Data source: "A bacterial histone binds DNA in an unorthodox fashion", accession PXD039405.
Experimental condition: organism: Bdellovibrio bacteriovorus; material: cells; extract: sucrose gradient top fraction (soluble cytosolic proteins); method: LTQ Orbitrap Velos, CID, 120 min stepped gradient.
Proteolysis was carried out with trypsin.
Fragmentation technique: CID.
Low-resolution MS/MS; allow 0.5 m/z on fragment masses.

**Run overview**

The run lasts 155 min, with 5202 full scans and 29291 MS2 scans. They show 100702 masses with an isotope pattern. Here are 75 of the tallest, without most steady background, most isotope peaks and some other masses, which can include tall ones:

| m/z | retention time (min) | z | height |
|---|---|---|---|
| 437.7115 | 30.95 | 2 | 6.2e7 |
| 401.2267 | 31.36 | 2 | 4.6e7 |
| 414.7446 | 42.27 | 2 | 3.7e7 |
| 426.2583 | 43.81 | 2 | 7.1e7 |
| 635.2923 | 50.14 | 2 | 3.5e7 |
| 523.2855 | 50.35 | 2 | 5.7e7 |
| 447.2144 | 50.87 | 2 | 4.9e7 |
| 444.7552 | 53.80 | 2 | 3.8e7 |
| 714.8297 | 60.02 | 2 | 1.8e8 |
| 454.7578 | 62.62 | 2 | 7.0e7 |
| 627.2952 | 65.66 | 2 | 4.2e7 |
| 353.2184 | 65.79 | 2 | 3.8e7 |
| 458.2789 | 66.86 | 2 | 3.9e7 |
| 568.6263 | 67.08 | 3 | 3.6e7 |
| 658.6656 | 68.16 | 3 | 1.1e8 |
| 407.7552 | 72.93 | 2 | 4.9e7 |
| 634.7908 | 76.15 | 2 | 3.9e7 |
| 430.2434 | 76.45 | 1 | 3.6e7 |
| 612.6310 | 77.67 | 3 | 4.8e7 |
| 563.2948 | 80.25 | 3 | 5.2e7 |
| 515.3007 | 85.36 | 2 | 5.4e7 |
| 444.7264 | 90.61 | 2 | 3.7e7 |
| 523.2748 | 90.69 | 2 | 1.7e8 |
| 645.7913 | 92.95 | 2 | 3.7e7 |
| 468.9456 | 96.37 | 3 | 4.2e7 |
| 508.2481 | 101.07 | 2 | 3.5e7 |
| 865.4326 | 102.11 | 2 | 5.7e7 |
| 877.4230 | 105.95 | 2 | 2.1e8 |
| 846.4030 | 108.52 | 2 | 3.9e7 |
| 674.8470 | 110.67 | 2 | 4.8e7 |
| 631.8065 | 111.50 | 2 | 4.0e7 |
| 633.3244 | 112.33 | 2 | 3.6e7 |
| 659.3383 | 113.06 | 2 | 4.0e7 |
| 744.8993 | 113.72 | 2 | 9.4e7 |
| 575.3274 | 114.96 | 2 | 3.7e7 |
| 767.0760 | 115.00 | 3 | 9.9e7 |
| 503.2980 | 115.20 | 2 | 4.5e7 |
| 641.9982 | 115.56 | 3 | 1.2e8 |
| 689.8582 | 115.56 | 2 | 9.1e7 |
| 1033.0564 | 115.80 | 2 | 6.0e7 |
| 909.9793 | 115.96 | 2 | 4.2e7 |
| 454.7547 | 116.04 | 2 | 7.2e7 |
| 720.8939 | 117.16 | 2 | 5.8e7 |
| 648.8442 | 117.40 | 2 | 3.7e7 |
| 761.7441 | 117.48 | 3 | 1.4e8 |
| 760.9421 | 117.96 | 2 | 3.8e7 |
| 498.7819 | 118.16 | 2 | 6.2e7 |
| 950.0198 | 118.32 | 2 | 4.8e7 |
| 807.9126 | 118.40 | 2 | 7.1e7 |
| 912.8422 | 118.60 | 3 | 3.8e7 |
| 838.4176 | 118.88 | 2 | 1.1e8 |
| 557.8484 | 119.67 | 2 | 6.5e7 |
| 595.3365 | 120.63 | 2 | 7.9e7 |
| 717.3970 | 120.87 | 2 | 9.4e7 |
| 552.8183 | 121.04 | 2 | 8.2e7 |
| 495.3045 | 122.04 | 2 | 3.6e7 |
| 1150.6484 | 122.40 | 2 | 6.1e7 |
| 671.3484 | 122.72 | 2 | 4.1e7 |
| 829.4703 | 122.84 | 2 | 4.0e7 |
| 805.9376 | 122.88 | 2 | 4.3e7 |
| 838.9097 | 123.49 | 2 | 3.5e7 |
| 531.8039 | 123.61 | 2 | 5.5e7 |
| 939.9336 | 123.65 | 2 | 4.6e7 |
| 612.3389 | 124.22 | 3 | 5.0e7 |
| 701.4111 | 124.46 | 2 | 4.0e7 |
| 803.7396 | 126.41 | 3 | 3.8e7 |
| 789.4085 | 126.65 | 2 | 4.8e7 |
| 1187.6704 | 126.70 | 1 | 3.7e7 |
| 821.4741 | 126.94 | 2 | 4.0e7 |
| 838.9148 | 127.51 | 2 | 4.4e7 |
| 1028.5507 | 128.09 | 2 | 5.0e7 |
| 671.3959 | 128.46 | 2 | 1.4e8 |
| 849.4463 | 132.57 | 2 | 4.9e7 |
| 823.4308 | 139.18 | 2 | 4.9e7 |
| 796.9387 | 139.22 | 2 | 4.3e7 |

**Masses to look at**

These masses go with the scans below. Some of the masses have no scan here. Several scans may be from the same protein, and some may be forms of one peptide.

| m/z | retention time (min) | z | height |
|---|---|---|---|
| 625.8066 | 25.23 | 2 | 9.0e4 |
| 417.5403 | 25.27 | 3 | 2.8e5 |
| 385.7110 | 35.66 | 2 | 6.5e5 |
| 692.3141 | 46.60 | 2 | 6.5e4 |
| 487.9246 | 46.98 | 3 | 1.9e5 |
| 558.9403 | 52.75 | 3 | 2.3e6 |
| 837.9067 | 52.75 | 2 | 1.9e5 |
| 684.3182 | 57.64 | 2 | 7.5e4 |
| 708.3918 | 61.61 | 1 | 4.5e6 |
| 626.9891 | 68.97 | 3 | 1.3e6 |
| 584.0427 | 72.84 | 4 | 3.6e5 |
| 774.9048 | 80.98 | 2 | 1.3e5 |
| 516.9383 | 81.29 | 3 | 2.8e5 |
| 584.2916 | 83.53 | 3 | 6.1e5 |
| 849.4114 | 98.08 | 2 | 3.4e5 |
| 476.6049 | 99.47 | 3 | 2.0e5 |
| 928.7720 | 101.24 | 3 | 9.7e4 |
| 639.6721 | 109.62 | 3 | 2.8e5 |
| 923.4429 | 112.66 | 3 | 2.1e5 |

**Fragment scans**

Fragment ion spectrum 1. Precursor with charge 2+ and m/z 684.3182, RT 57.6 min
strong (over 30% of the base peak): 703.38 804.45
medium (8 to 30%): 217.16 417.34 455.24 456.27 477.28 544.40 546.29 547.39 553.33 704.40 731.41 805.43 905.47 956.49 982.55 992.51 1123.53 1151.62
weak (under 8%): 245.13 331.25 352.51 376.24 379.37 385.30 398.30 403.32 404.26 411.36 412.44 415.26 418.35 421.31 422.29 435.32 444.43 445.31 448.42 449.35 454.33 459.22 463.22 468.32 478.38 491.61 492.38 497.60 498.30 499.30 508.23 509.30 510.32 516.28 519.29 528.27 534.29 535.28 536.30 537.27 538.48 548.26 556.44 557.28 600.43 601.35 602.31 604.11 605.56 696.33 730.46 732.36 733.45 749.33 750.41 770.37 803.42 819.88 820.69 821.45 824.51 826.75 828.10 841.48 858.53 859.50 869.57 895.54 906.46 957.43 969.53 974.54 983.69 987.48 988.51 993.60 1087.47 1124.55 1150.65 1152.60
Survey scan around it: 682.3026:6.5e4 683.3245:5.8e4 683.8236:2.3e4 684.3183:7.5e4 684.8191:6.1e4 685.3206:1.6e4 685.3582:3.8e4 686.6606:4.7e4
Candidate sequences: {"MIMSTTPESQSR": 0.99}
Peak labels: 477.28: y4+, 703.38: y6+, 804.45: y7+, 905.47: y8+, 992.51: y9+, 1123.53: y10+, 376.24: b3+, 463.22: b4+, 459.22: y4-H2O+, 974.54: y9-H2O+, 553.33: y10-H2O++, 546.29: b5-H2O+, 217.16: a2+, 435.32: a4+, 478.38: y4+ iso1, 704.40: y6+ iso1, 805.43: y7+ iso1, 906.46: y8+ iso1, 993.60: y9+ iso1, 1124.55: y10+ iso1

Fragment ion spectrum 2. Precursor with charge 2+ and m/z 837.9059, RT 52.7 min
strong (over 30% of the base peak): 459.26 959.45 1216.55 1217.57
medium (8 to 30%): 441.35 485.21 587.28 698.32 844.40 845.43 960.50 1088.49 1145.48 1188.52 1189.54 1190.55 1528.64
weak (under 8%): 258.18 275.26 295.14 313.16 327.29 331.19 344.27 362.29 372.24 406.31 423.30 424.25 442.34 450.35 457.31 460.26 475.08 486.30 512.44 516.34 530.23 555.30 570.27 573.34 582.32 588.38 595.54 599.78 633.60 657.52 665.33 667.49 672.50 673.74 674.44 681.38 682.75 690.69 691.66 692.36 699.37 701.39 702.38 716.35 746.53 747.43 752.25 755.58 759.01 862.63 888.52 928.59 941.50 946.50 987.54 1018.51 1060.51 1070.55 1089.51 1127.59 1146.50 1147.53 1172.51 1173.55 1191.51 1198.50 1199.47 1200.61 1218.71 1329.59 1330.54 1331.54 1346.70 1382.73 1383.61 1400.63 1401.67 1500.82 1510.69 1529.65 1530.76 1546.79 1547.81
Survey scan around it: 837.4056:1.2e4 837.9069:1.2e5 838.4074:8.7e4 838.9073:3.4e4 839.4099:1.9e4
Candidate sequences: {"GTAVRPFDDEGAPSQK": 0.99}
Peak labels: 362.29: y3+, 459.26: y4+, 530.23: y5+, 587.28: y6+, 716.35: y7+, 1190.55: y11+, 673.74: y12++, 759.01: y14++, 485.21: b5+, 844.40: b8+, 959.45: b9+, 1088.49: b10+, 1145.48: b11+, 1216.55: b12+, 1400.63: b14+, 1528.64: b15+, 258.18: y2-NH3+, 441.35: y4-H2O+, 698.32: y7-H2O+, 1329.59: y12-NH3+, 941.50: b9-H2O+, 1198.50: b12-H2O+, 1382.73: b14-H2O+, 701.39: a7+, 1188.52: a12+, 460.26: y4+ iso1, 486.30: b5+ iso1, 588.38: y6+ iso1, 845.43: b8+ iso1, 960.50: b9+ iso1, 1089.51: b10+ iso1, 1146.50: b11+ iso1, 1191.51: y11+ iso1, 1217.57: b12+ iso1, 1330.54: y12-NH3+ iso1, 1401.67: b14+ iso1, 1529.65: b15+ iso1

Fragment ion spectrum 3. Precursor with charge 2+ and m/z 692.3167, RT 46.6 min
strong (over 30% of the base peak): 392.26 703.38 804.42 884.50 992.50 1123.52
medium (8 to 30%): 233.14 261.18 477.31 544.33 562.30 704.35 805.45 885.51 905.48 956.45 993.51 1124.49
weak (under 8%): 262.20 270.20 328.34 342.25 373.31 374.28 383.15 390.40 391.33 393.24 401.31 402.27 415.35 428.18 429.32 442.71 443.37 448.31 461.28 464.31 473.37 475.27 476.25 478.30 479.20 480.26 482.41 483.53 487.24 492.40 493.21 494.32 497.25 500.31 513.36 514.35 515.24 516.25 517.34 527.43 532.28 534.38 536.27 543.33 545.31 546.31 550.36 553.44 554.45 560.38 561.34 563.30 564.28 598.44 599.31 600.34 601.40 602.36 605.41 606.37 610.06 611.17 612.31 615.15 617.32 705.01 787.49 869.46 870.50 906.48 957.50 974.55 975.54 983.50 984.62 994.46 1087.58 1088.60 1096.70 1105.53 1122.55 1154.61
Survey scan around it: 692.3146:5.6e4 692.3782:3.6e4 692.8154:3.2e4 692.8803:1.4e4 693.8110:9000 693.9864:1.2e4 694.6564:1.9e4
Compared with scan 1, this peptide measures about 16.00 Da heavier. The peaks in common include scan 1's y4+, y6+, y7+, y8+, y9+ and y10+. Shifted by that mass: that scan's b3+ to 392.26, b4+ to 479.20.
Candidate sequences: {"M[Oxidation]IMSTTPESQSR": 0.99}
Peak labels: 262.20: y2+, 390.40: y3+, 477.31: y4+, 606.37: y5+, 703.38: y6+, 804.42: y7+, 905.48: y8+, 992.50: y9+, 1123.52: y10+, 261.18: b2+, 392.26: b3+, 479.20: b4+, 994.46: b9+, 1122.55: b10+, 974.55: y9-H2O+, 461.28: b4-H2O+, 562.30: b5-H2O+, 233.14: a2+, 393.24: b3+ iso1, 478.30: y4+ iso1, 480.26: b4+ iso1, 704.35: y6+ iso1, 805.45: y7+ iso1, 906.48: y8+ iso1, 993.51: y9+ iso1, 1124.49: y10+ iso1

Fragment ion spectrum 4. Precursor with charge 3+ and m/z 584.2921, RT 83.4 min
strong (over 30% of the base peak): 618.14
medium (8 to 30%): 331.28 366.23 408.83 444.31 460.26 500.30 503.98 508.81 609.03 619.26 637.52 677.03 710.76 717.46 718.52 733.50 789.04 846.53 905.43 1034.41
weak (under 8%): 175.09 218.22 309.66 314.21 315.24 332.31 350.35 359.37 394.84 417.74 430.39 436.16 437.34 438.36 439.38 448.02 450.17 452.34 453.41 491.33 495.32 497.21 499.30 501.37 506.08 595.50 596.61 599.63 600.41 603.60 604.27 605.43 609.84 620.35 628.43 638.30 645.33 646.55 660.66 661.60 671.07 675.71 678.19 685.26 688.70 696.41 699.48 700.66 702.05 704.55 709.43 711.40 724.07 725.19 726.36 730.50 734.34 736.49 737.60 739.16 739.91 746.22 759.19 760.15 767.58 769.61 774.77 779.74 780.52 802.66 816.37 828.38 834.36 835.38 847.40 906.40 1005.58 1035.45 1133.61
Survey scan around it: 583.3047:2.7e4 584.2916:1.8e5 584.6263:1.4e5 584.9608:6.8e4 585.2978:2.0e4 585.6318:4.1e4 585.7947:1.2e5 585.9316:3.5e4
Candidate sequences: {"KFDDINTAEVTGEGVR": 0.99}
Peak labels: 175.09: y1+, 331.28: y3+, 460.26: y4+, 717.46: y7+, 846.53: y8+, 733.50: b6+, 834.36: b7+, 905.43: b8+, 1034.41: b9+, 1133.61: b10+, 710.76: b13++, 789.04: b15++, 500.30: y5-NH3+, 444.31: b8-H2O++, 508.81: b9-H2O++, 609.03: b11-H2O++, 637.52: b12-H2O++, 618.14: y6+ or b11++, 501.37: y5-NH3+ iso1, 718.52: y7+ iso1, 734.34: b6+ iso1, 835.38: b7+ iso1, 847.40: y8+ iso1, 906.40: b8+ iso1, 1035.45: b9+ iso1

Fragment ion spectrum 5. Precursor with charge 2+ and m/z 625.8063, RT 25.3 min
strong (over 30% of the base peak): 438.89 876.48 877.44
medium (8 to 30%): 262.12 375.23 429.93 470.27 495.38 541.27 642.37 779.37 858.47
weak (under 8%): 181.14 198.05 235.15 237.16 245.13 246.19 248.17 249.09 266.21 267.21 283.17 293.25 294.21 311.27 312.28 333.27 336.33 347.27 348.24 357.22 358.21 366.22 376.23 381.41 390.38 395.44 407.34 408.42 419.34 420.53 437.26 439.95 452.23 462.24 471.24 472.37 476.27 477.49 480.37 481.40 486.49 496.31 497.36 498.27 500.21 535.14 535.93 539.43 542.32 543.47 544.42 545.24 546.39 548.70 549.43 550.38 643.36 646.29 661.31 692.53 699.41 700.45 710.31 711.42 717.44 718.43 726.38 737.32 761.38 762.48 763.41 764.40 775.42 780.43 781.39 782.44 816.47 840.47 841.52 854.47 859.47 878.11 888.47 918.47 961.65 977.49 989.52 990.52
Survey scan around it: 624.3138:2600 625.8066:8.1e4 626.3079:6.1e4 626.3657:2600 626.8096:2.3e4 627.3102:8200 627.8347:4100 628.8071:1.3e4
Candidate sequences: {"M[Oxidation]NLPHTAHASR": 0.99}
Peak labels: 333.27: y3+, 470.27: y4+, 541.27: y5+, 642.37: y6+, 779.37: y7+, 876.48: y8+, 438.89: y8++, 375.23: b3+, 710.31: b6+, 781.39: b7+, 918.47: b8+, 761.38: y7-H2O+, 858.47: y8-H2O+, 429.93: y8-H2O++, 357.22: b3-H2O+, 358.21: b3-NH3+, 262.12: b2+ or y2+, 495.38: y9++ or b9++, 376.23: b3+ iso1, 471.24: y4+ iso1, 542.32: y5+ iso1, 643.36: y6+ iso1, 711.42: b6+ iso1, 762.48: y7-H2O+ iso1, 780.43: y7+ iso1, 782.44: b7+ iso1, 877.44: y8+ iso1

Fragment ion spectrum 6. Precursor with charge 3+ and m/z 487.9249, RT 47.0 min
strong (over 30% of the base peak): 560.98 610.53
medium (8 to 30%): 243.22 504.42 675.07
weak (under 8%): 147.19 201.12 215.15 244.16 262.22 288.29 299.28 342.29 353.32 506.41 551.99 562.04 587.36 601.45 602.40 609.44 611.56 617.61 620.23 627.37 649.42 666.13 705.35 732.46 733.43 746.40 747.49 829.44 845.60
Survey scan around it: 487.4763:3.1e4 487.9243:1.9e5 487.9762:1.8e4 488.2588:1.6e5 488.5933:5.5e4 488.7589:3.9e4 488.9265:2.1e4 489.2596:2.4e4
Candidate sequences: {"IEVISSKPC[Carbamidomethyl]ATEK": 0.99}
Peak labels: 705.35: y6+, 504.42: y9++, 560.98: y10++, 610.53: y11++, 675.07: y12++, 243.22: b2+, 342.29: b3+, 666.13: y12-H2O++, 649.42: b12-H2O++, 215.15: a2+

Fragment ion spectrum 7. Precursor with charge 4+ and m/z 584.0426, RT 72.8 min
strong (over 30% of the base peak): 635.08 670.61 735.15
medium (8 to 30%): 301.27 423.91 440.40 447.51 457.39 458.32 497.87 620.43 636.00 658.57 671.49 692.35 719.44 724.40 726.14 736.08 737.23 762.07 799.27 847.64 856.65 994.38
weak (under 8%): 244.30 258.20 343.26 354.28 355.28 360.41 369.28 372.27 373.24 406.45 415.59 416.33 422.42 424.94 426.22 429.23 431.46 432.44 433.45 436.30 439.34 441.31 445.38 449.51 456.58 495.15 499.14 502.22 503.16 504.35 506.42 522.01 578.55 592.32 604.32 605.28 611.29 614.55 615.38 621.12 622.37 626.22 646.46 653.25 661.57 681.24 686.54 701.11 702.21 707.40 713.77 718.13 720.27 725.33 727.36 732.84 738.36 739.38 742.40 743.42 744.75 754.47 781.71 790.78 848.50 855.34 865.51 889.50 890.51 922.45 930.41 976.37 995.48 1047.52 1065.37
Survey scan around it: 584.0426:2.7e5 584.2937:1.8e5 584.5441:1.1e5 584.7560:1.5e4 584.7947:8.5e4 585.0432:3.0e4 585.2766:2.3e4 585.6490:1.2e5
Candidate sequences: {"TGTTNFDQEALLYHQQGKPGK": 0.99}
Peak labels: 301.27: y3+, 429.23: y4+, 742.40: y7+, 440.40: y8++, 635.08: y11++, 423.91: y11+++, 670.61: y12++, 447.51: y12+++, 735.15: y13++, 799.27: y14++, 856.65: y15++, 620.43: y16+++, 658.57: y17+++, 692.35: y18+++, 622.37: b6+, 994.38: b9+, 497.87: b9++, 724.40: y7-H2O+, 847.64: y15-H2O++, 743.42: y7+ iso1, 995.48: b9+ iso1

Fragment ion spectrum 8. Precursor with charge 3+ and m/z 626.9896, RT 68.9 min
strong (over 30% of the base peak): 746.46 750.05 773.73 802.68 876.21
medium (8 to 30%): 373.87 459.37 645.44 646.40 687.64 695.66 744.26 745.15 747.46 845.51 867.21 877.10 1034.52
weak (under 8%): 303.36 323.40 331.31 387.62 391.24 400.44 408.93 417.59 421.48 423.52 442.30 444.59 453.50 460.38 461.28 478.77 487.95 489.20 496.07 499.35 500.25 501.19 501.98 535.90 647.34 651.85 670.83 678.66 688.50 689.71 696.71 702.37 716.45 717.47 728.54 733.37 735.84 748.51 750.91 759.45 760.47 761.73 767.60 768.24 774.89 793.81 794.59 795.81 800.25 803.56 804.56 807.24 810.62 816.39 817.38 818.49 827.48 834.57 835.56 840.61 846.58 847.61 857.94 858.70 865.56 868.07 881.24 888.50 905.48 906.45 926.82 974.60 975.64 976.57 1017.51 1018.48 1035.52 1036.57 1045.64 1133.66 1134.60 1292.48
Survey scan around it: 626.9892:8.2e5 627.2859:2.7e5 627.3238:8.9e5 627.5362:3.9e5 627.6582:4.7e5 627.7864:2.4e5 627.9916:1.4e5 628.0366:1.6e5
Against scan 4, this peptide measures about 128.09 Da heavier. Shared peaks include scan 4's b6+, b7+, b8+, b9+ and b10+. Moved by the same mass: that scan's y3+ to 459.37 (y4+ here), y7+ to 845.51 (y8+ here), y8+ to 974.60 (y9+ here).
Candidate sequences: {"KFDDINTAEVTGEGVRK": 0.99}
Peak labels: 459.37: y4+, 645.44: y6+, 746.46: y7+, 373.87: y7++, 845.51: y8+, 974.60: y9+, 487.95: y9++, 1045.64: y10+, 687.64: y13++, 745.15: y14++, 802.68: y15++, 876.21: y16++, 391.24: b3+, 733.37: b6+, 834.57: b7+, 905.48: b8+, 1034.52: b9+, 1133.66: b10+, 442.30: y4-NH3+, 1017.51: b9-NH3+, 867.21: b16++ or y16-H2O++, 747.46: y7+ iso1, 835.56: b7+ iso1, 846.58: y8+ iso1, 906.45: b8+ iso1, 975.64: y9+ iso1, 1018.48: b9-NH3+ iso1, 1035.52: b9+ iso1, 1134.60: b10+ iso1

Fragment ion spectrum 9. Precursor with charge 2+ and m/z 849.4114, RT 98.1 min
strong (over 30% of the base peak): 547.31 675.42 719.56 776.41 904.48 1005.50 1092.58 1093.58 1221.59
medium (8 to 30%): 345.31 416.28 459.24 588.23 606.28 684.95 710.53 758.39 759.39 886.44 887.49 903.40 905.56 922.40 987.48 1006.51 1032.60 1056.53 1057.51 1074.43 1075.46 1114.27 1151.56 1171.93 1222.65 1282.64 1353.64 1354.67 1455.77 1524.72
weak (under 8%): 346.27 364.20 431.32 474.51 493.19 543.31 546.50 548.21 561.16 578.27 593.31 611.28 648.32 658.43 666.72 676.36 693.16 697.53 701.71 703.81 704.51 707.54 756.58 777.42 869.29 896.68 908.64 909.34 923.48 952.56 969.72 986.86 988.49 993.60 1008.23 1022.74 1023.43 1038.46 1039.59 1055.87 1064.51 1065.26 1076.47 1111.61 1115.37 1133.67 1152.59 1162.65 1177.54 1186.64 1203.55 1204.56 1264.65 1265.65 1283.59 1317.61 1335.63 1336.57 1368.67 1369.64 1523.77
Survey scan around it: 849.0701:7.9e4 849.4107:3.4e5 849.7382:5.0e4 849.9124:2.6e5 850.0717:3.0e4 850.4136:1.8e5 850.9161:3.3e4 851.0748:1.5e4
Candidate sequences: {"LESFESTQTQMAGLR": 0.99}
Peak labels: 345.31: y3+, 416.28: y4+, 547.31: y5+, 675.42: y6+, 776.41: y7+, 904.48: y8+, 1005.50: y9+, 1092.58: y10+, 1221.59: y11+, 611.28: y11++, 1368.67: y12+, 684.95: y12++, 1455.77: y13+, 606.28: b5+, 922.40: b8+, 1023.43: b9+, 1151.56: b10+, 1282.64: b11+, 1353.64: b12+, 1523.77: b14+, 658.43: y6-NH3+, 758.39: y7-H2O+, 886.44: y8-H2O+, 987.48: y9-H2O+, 1203.55: y11-H2O+, 1204.56: y11-NH3+, 719.56: y13-H2O++, 459.24: b4-H2O+, 588.23: b5-H2O+, 1264.65: b11-H2O+, 1335.63: b12-H2O+, 1336.57: b12-NH3+, 578.27: a5+, 548.21: y5+ iso1, 676.36: y6+ iso1, 777.42: y7+ iso1, 905.56: y8+ iso1, 923.48: b8+ iso1, 1006.51: y9+ iso1, 1093.58: y10+ iso1, 1152.59: b10+ iso1, 1222.65: y11+ iso1, 1283.59: b11+ iso1, 1354.67: b12+ iso1, 1369.64: y12+ iso1, 1524.72: b14+ iso1

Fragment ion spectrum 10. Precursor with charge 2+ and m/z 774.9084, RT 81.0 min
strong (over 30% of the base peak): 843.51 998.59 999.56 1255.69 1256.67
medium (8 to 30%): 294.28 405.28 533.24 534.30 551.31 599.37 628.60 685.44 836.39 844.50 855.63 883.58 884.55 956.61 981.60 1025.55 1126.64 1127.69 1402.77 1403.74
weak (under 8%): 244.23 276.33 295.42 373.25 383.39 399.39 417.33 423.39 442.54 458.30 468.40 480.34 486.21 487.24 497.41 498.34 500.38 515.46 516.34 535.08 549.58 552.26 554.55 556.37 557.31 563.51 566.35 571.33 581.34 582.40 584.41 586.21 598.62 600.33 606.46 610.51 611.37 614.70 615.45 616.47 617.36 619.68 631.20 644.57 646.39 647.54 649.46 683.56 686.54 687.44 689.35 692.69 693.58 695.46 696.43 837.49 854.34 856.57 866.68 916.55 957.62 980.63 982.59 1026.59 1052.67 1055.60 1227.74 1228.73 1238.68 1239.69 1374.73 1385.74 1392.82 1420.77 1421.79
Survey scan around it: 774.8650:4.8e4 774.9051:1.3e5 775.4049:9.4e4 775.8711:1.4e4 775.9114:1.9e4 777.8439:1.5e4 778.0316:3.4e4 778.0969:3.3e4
Candidate sequences: {"RILNSEGLDQEFK": 0.90}
Peak labels: 294.28: y2+, 423.39: y3+, 551.31: y4+, 836.39: y7+, 1392.82: y12+, 383.39: b3+, 497.41: b4+, 584.41: b5+, 883.58: b8+, 998.59: b9+, 1126.64: b10+, 1255.69: b11+, 628.60: b11++, 1402.77: b12+, 405.28: y3-H2O+, 533.24: y4-H2O+, 534.30: y4-NH3+, 480.34: b4-NH3+, 566.35: b5-H2O+, 695.46: b6-H2O+, 696.43: b6-NH3+, 980.63: b9-H2O+, 981.60: b9-NH3+, 1238.68: b11-NH3+, 1385.74: b12-NH3+, 556.37: a5+, 685.44: a6+, 855.63: a8+, 552.26: y4+ iso1, 837.49: y7+ iso1, 884.55: b8+ iso1, 982.59: b9-NH3+ iso1, 999.56: b9+ iso1, 1127.69: b10+ iso1, 1239.69: b11-NH3+ iso1, 1256.67: b11+ iso1, 1403.74: b12+ iso1

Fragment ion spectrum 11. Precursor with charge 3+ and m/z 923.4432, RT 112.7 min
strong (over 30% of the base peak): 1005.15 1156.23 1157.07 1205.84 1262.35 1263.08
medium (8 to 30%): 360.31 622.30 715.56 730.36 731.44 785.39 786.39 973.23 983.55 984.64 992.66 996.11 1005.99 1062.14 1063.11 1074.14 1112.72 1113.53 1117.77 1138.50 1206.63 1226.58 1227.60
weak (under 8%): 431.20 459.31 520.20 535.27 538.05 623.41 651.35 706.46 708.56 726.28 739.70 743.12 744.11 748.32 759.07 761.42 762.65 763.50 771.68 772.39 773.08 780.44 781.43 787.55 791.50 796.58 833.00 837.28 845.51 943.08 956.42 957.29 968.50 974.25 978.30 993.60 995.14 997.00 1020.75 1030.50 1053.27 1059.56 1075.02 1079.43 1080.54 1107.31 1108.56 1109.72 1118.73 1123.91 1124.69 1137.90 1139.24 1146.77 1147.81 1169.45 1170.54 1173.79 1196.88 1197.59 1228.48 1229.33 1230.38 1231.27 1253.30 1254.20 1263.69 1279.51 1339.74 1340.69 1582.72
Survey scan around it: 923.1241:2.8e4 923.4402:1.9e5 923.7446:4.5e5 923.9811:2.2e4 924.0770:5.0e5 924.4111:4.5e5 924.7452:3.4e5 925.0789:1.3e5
Candidate sequences: {"ASEHIIEMGPGSGYLGGEVVYSGTTEK": 0.99}
Peak labels: 535.27: y5+, 622.30: y6+, 785.39: y7+, 983.55: y9+, 1112.72: y10+, 1226.58: y12+, 1339.74: y13+, 995.14: y20++, 1059.56: y21++, 651.35: b6+, 968.50: b9+, 715.56: b14++, 943.08: b19++, 992.66: b20++, 1074.14: b21++, 1117.77: b22++, 786.39: y7+ iso1, 1113.53: y10+ iso1, 1227.60: y12+ iso1, 1340.69: y13+ iso1

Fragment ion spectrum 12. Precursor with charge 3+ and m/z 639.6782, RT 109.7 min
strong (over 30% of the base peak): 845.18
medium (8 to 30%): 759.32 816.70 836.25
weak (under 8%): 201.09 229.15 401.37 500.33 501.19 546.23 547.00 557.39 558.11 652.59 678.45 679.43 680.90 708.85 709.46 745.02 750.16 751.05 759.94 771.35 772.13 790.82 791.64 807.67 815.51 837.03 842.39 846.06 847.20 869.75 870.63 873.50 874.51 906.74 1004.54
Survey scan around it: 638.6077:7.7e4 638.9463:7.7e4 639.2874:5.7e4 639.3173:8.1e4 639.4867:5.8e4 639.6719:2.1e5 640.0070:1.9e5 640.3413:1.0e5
Candidate sequences: {"DLGNTLVIVEHDHDVIK": 0.90}
Peak labels: 652.59: y11++, 708.85: y12++, 759.32: y13++, 816.70: y14++, 845.18: y15++, 807.67: y14-H2O++, 836.25: y15-H2O++, 201.09: a2+

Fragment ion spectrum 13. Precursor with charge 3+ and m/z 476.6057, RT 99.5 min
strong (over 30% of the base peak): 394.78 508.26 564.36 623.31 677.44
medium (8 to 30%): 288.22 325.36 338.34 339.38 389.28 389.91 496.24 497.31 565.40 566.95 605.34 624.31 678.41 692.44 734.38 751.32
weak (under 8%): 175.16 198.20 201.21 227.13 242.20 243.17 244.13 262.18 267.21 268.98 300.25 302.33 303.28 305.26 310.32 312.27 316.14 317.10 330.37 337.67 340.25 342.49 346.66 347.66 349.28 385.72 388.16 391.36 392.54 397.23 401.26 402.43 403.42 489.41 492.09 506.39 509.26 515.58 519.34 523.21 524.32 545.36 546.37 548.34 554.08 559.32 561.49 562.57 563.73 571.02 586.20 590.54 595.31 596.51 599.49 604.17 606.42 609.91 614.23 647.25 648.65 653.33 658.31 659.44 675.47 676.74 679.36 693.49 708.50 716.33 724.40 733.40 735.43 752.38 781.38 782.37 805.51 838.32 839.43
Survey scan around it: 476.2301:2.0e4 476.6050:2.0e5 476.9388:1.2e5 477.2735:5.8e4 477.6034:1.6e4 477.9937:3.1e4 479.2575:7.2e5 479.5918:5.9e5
Candidate sequences: {"LHSLLLQDGYLR": 0.99}
Peak labels: 175.16: y1+, 288.22: y2+, 508.26: y4+, 623.31: y5+, 751.32: y6+, 338.34: b3+, 564.36: b5+, 677.44: b6+, 339.38: b6++, 805.51: b7+, 605.34: y5-H2O+, 734.38: y6-NH3+, 509.26: y4+ iso1, 565.40: b5+ iso1, 606.42: y5-H2O+ iso1, 624.31: y5+ iso1, 678.41: b6+ iso1, 735.43: y6-NH3+ iso1, 752.38: y6+ iso1

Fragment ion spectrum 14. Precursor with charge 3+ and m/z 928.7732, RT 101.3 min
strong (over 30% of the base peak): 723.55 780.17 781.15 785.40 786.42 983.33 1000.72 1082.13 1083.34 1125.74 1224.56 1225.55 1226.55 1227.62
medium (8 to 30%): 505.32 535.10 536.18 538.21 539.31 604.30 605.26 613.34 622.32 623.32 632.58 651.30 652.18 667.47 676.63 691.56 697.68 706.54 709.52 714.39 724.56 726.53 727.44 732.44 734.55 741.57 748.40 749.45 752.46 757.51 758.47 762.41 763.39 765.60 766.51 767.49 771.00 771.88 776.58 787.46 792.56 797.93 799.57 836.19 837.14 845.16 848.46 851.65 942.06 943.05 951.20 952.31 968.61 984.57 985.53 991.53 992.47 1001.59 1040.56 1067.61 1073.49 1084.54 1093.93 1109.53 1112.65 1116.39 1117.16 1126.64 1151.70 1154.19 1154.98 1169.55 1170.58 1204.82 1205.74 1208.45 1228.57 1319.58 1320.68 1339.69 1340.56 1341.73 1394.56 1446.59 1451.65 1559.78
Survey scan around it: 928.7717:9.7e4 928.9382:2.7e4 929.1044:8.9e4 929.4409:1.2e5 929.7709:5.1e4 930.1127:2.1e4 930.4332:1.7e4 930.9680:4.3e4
Against scan 11, the neutral mass is about 15.99 Da heavier. Recurring here: that scan's b6+, y6+, y7+, y9+, y10+, y12+ and y13+. Shifted by that mass, divided by the ion's charge: that scan's b14++ to 723.55, b19++ to 951.20, b20++ to 1000.72, b21++ to 1082.13, b22++ to 1125.74.
Candidate sequences: {"ASEHIIEM[Oxidation]GPGSGYLGGEVVYSGTTEK": 0.99}
Peak labels: 622.32: y6+, 785.40: y7+, 983.33: y9+, 1112.65: y10+, 1169.55: y11+, 1226.55: y12+, 1339.69: y13+, 1559.78: y15+, 1067.61: y21++, 538.21: b5+, 651.30: b6+, 613.34: b12++, 723.55: b14++, 837.14: b17++, 951.20: b19++, 1000.72: b20++, 1082.13: b21++, 1125.74: b22++, 1154.19: b23++, 1204.82: b24++, 1319.58: b26++, 762.41: b7-H2O+, 780.17: b15++ or y15++, 652.18: b6+ iso1, 786.42: y7+ iso1, 1227.62: y12+ iso1, 1340.56: y13+ iso1

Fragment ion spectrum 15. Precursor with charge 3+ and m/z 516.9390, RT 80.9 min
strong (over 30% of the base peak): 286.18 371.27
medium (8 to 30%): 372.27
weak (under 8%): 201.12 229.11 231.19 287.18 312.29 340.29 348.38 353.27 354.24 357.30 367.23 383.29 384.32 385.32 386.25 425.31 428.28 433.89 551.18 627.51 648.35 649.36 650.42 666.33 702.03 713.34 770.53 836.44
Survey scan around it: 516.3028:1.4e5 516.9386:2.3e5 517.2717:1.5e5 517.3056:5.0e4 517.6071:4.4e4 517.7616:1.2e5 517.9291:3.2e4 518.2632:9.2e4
Candidate sequences: {"RILNSEGLDQEFK": 0.90}
Peak labels: 666.33: y5+, 836.44: y7+, 702.03: b12++, 649.36: y5-NH3+, 650.42: y5-NH3+ iso1

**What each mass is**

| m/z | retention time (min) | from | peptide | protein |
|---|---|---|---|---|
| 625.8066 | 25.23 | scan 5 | M[Oxidation]NLPHTAHASR | pmbA |
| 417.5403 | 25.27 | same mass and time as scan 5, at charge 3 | M[Oxidation]NLPHTAHASR | pmbA |
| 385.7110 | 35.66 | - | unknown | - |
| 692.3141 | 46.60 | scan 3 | M[Oxidation]IMSTTPESQSR | uvrA |
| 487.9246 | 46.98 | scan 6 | IEVISSKPC[Carbamidomethyl]ATEK | NADP-dependent malic enzyme (A0A1Z3N8R4) |
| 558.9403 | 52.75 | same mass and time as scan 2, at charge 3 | GTAVRPFDDEGAPSQK | pmbA |
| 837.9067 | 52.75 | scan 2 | GTAVRPFDDEGAPSQK | pmbA |
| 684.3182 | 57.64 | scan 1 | MIMSTTPESQSR | uvrA |
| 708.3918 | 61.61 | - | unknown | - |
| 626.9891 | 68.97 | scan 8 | KFDDINTAEVTGEGVRK | pmbA |
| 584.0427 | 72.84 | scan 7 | TGTTNFDQEALLYHQQGKPGK | NADP-dependent malic enzyme (A0A1Z3N8R4) |
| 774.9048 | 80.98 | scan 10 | RILNSEGLDQEFK | pmbA |
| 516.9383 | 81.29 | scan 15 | RILNSEGLDQEFK | pmbA |
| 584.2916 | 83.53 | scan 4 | KFDDINTAEVTGEGVR | pmbA |
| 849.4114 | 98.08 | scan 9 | LESFESTQTQMAGLR | pmbA |
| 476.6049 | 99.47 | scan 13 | LHSLLLQDGYLR | uvrA |
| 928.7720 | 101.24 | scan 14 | ASEHIIEM[Oxidation]GPGSGYLGGEVVYSGTTEK | uvrA |
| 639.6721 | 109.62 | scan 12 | DLGNTLVIVEHDHDVIK | uvrA |
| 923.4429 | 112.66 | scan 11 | ASEHIIEMGPGSGYLGGEVVYSGTTEK | uvrA |

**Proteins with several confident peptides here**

- Scans 1, 3, 11, 12, 13 and 14: 4 peptides of UvrABC system protein A (uvrA, Q6MRC9). These scans cover residues 166-177, 570-613 and 749-760 of its 982 residues.
- Scans 2, 4, 5, 8, 9, 10 and 15: 6 peptides of Putative inactivated Zn-dependent peptidase, PMBA ortholog (pmbA, Q6MPA0). These scans cover residues 41-55, 156-168, 197-213, 284-299 and 321-331 of its 447 residues.
- Scans 6 and 7: 2 peptides of NADP-dependent malic enzyme (B9G79_09885, A0A1Z3N8R4). These scans cover residues 9-42 of its 776 residues.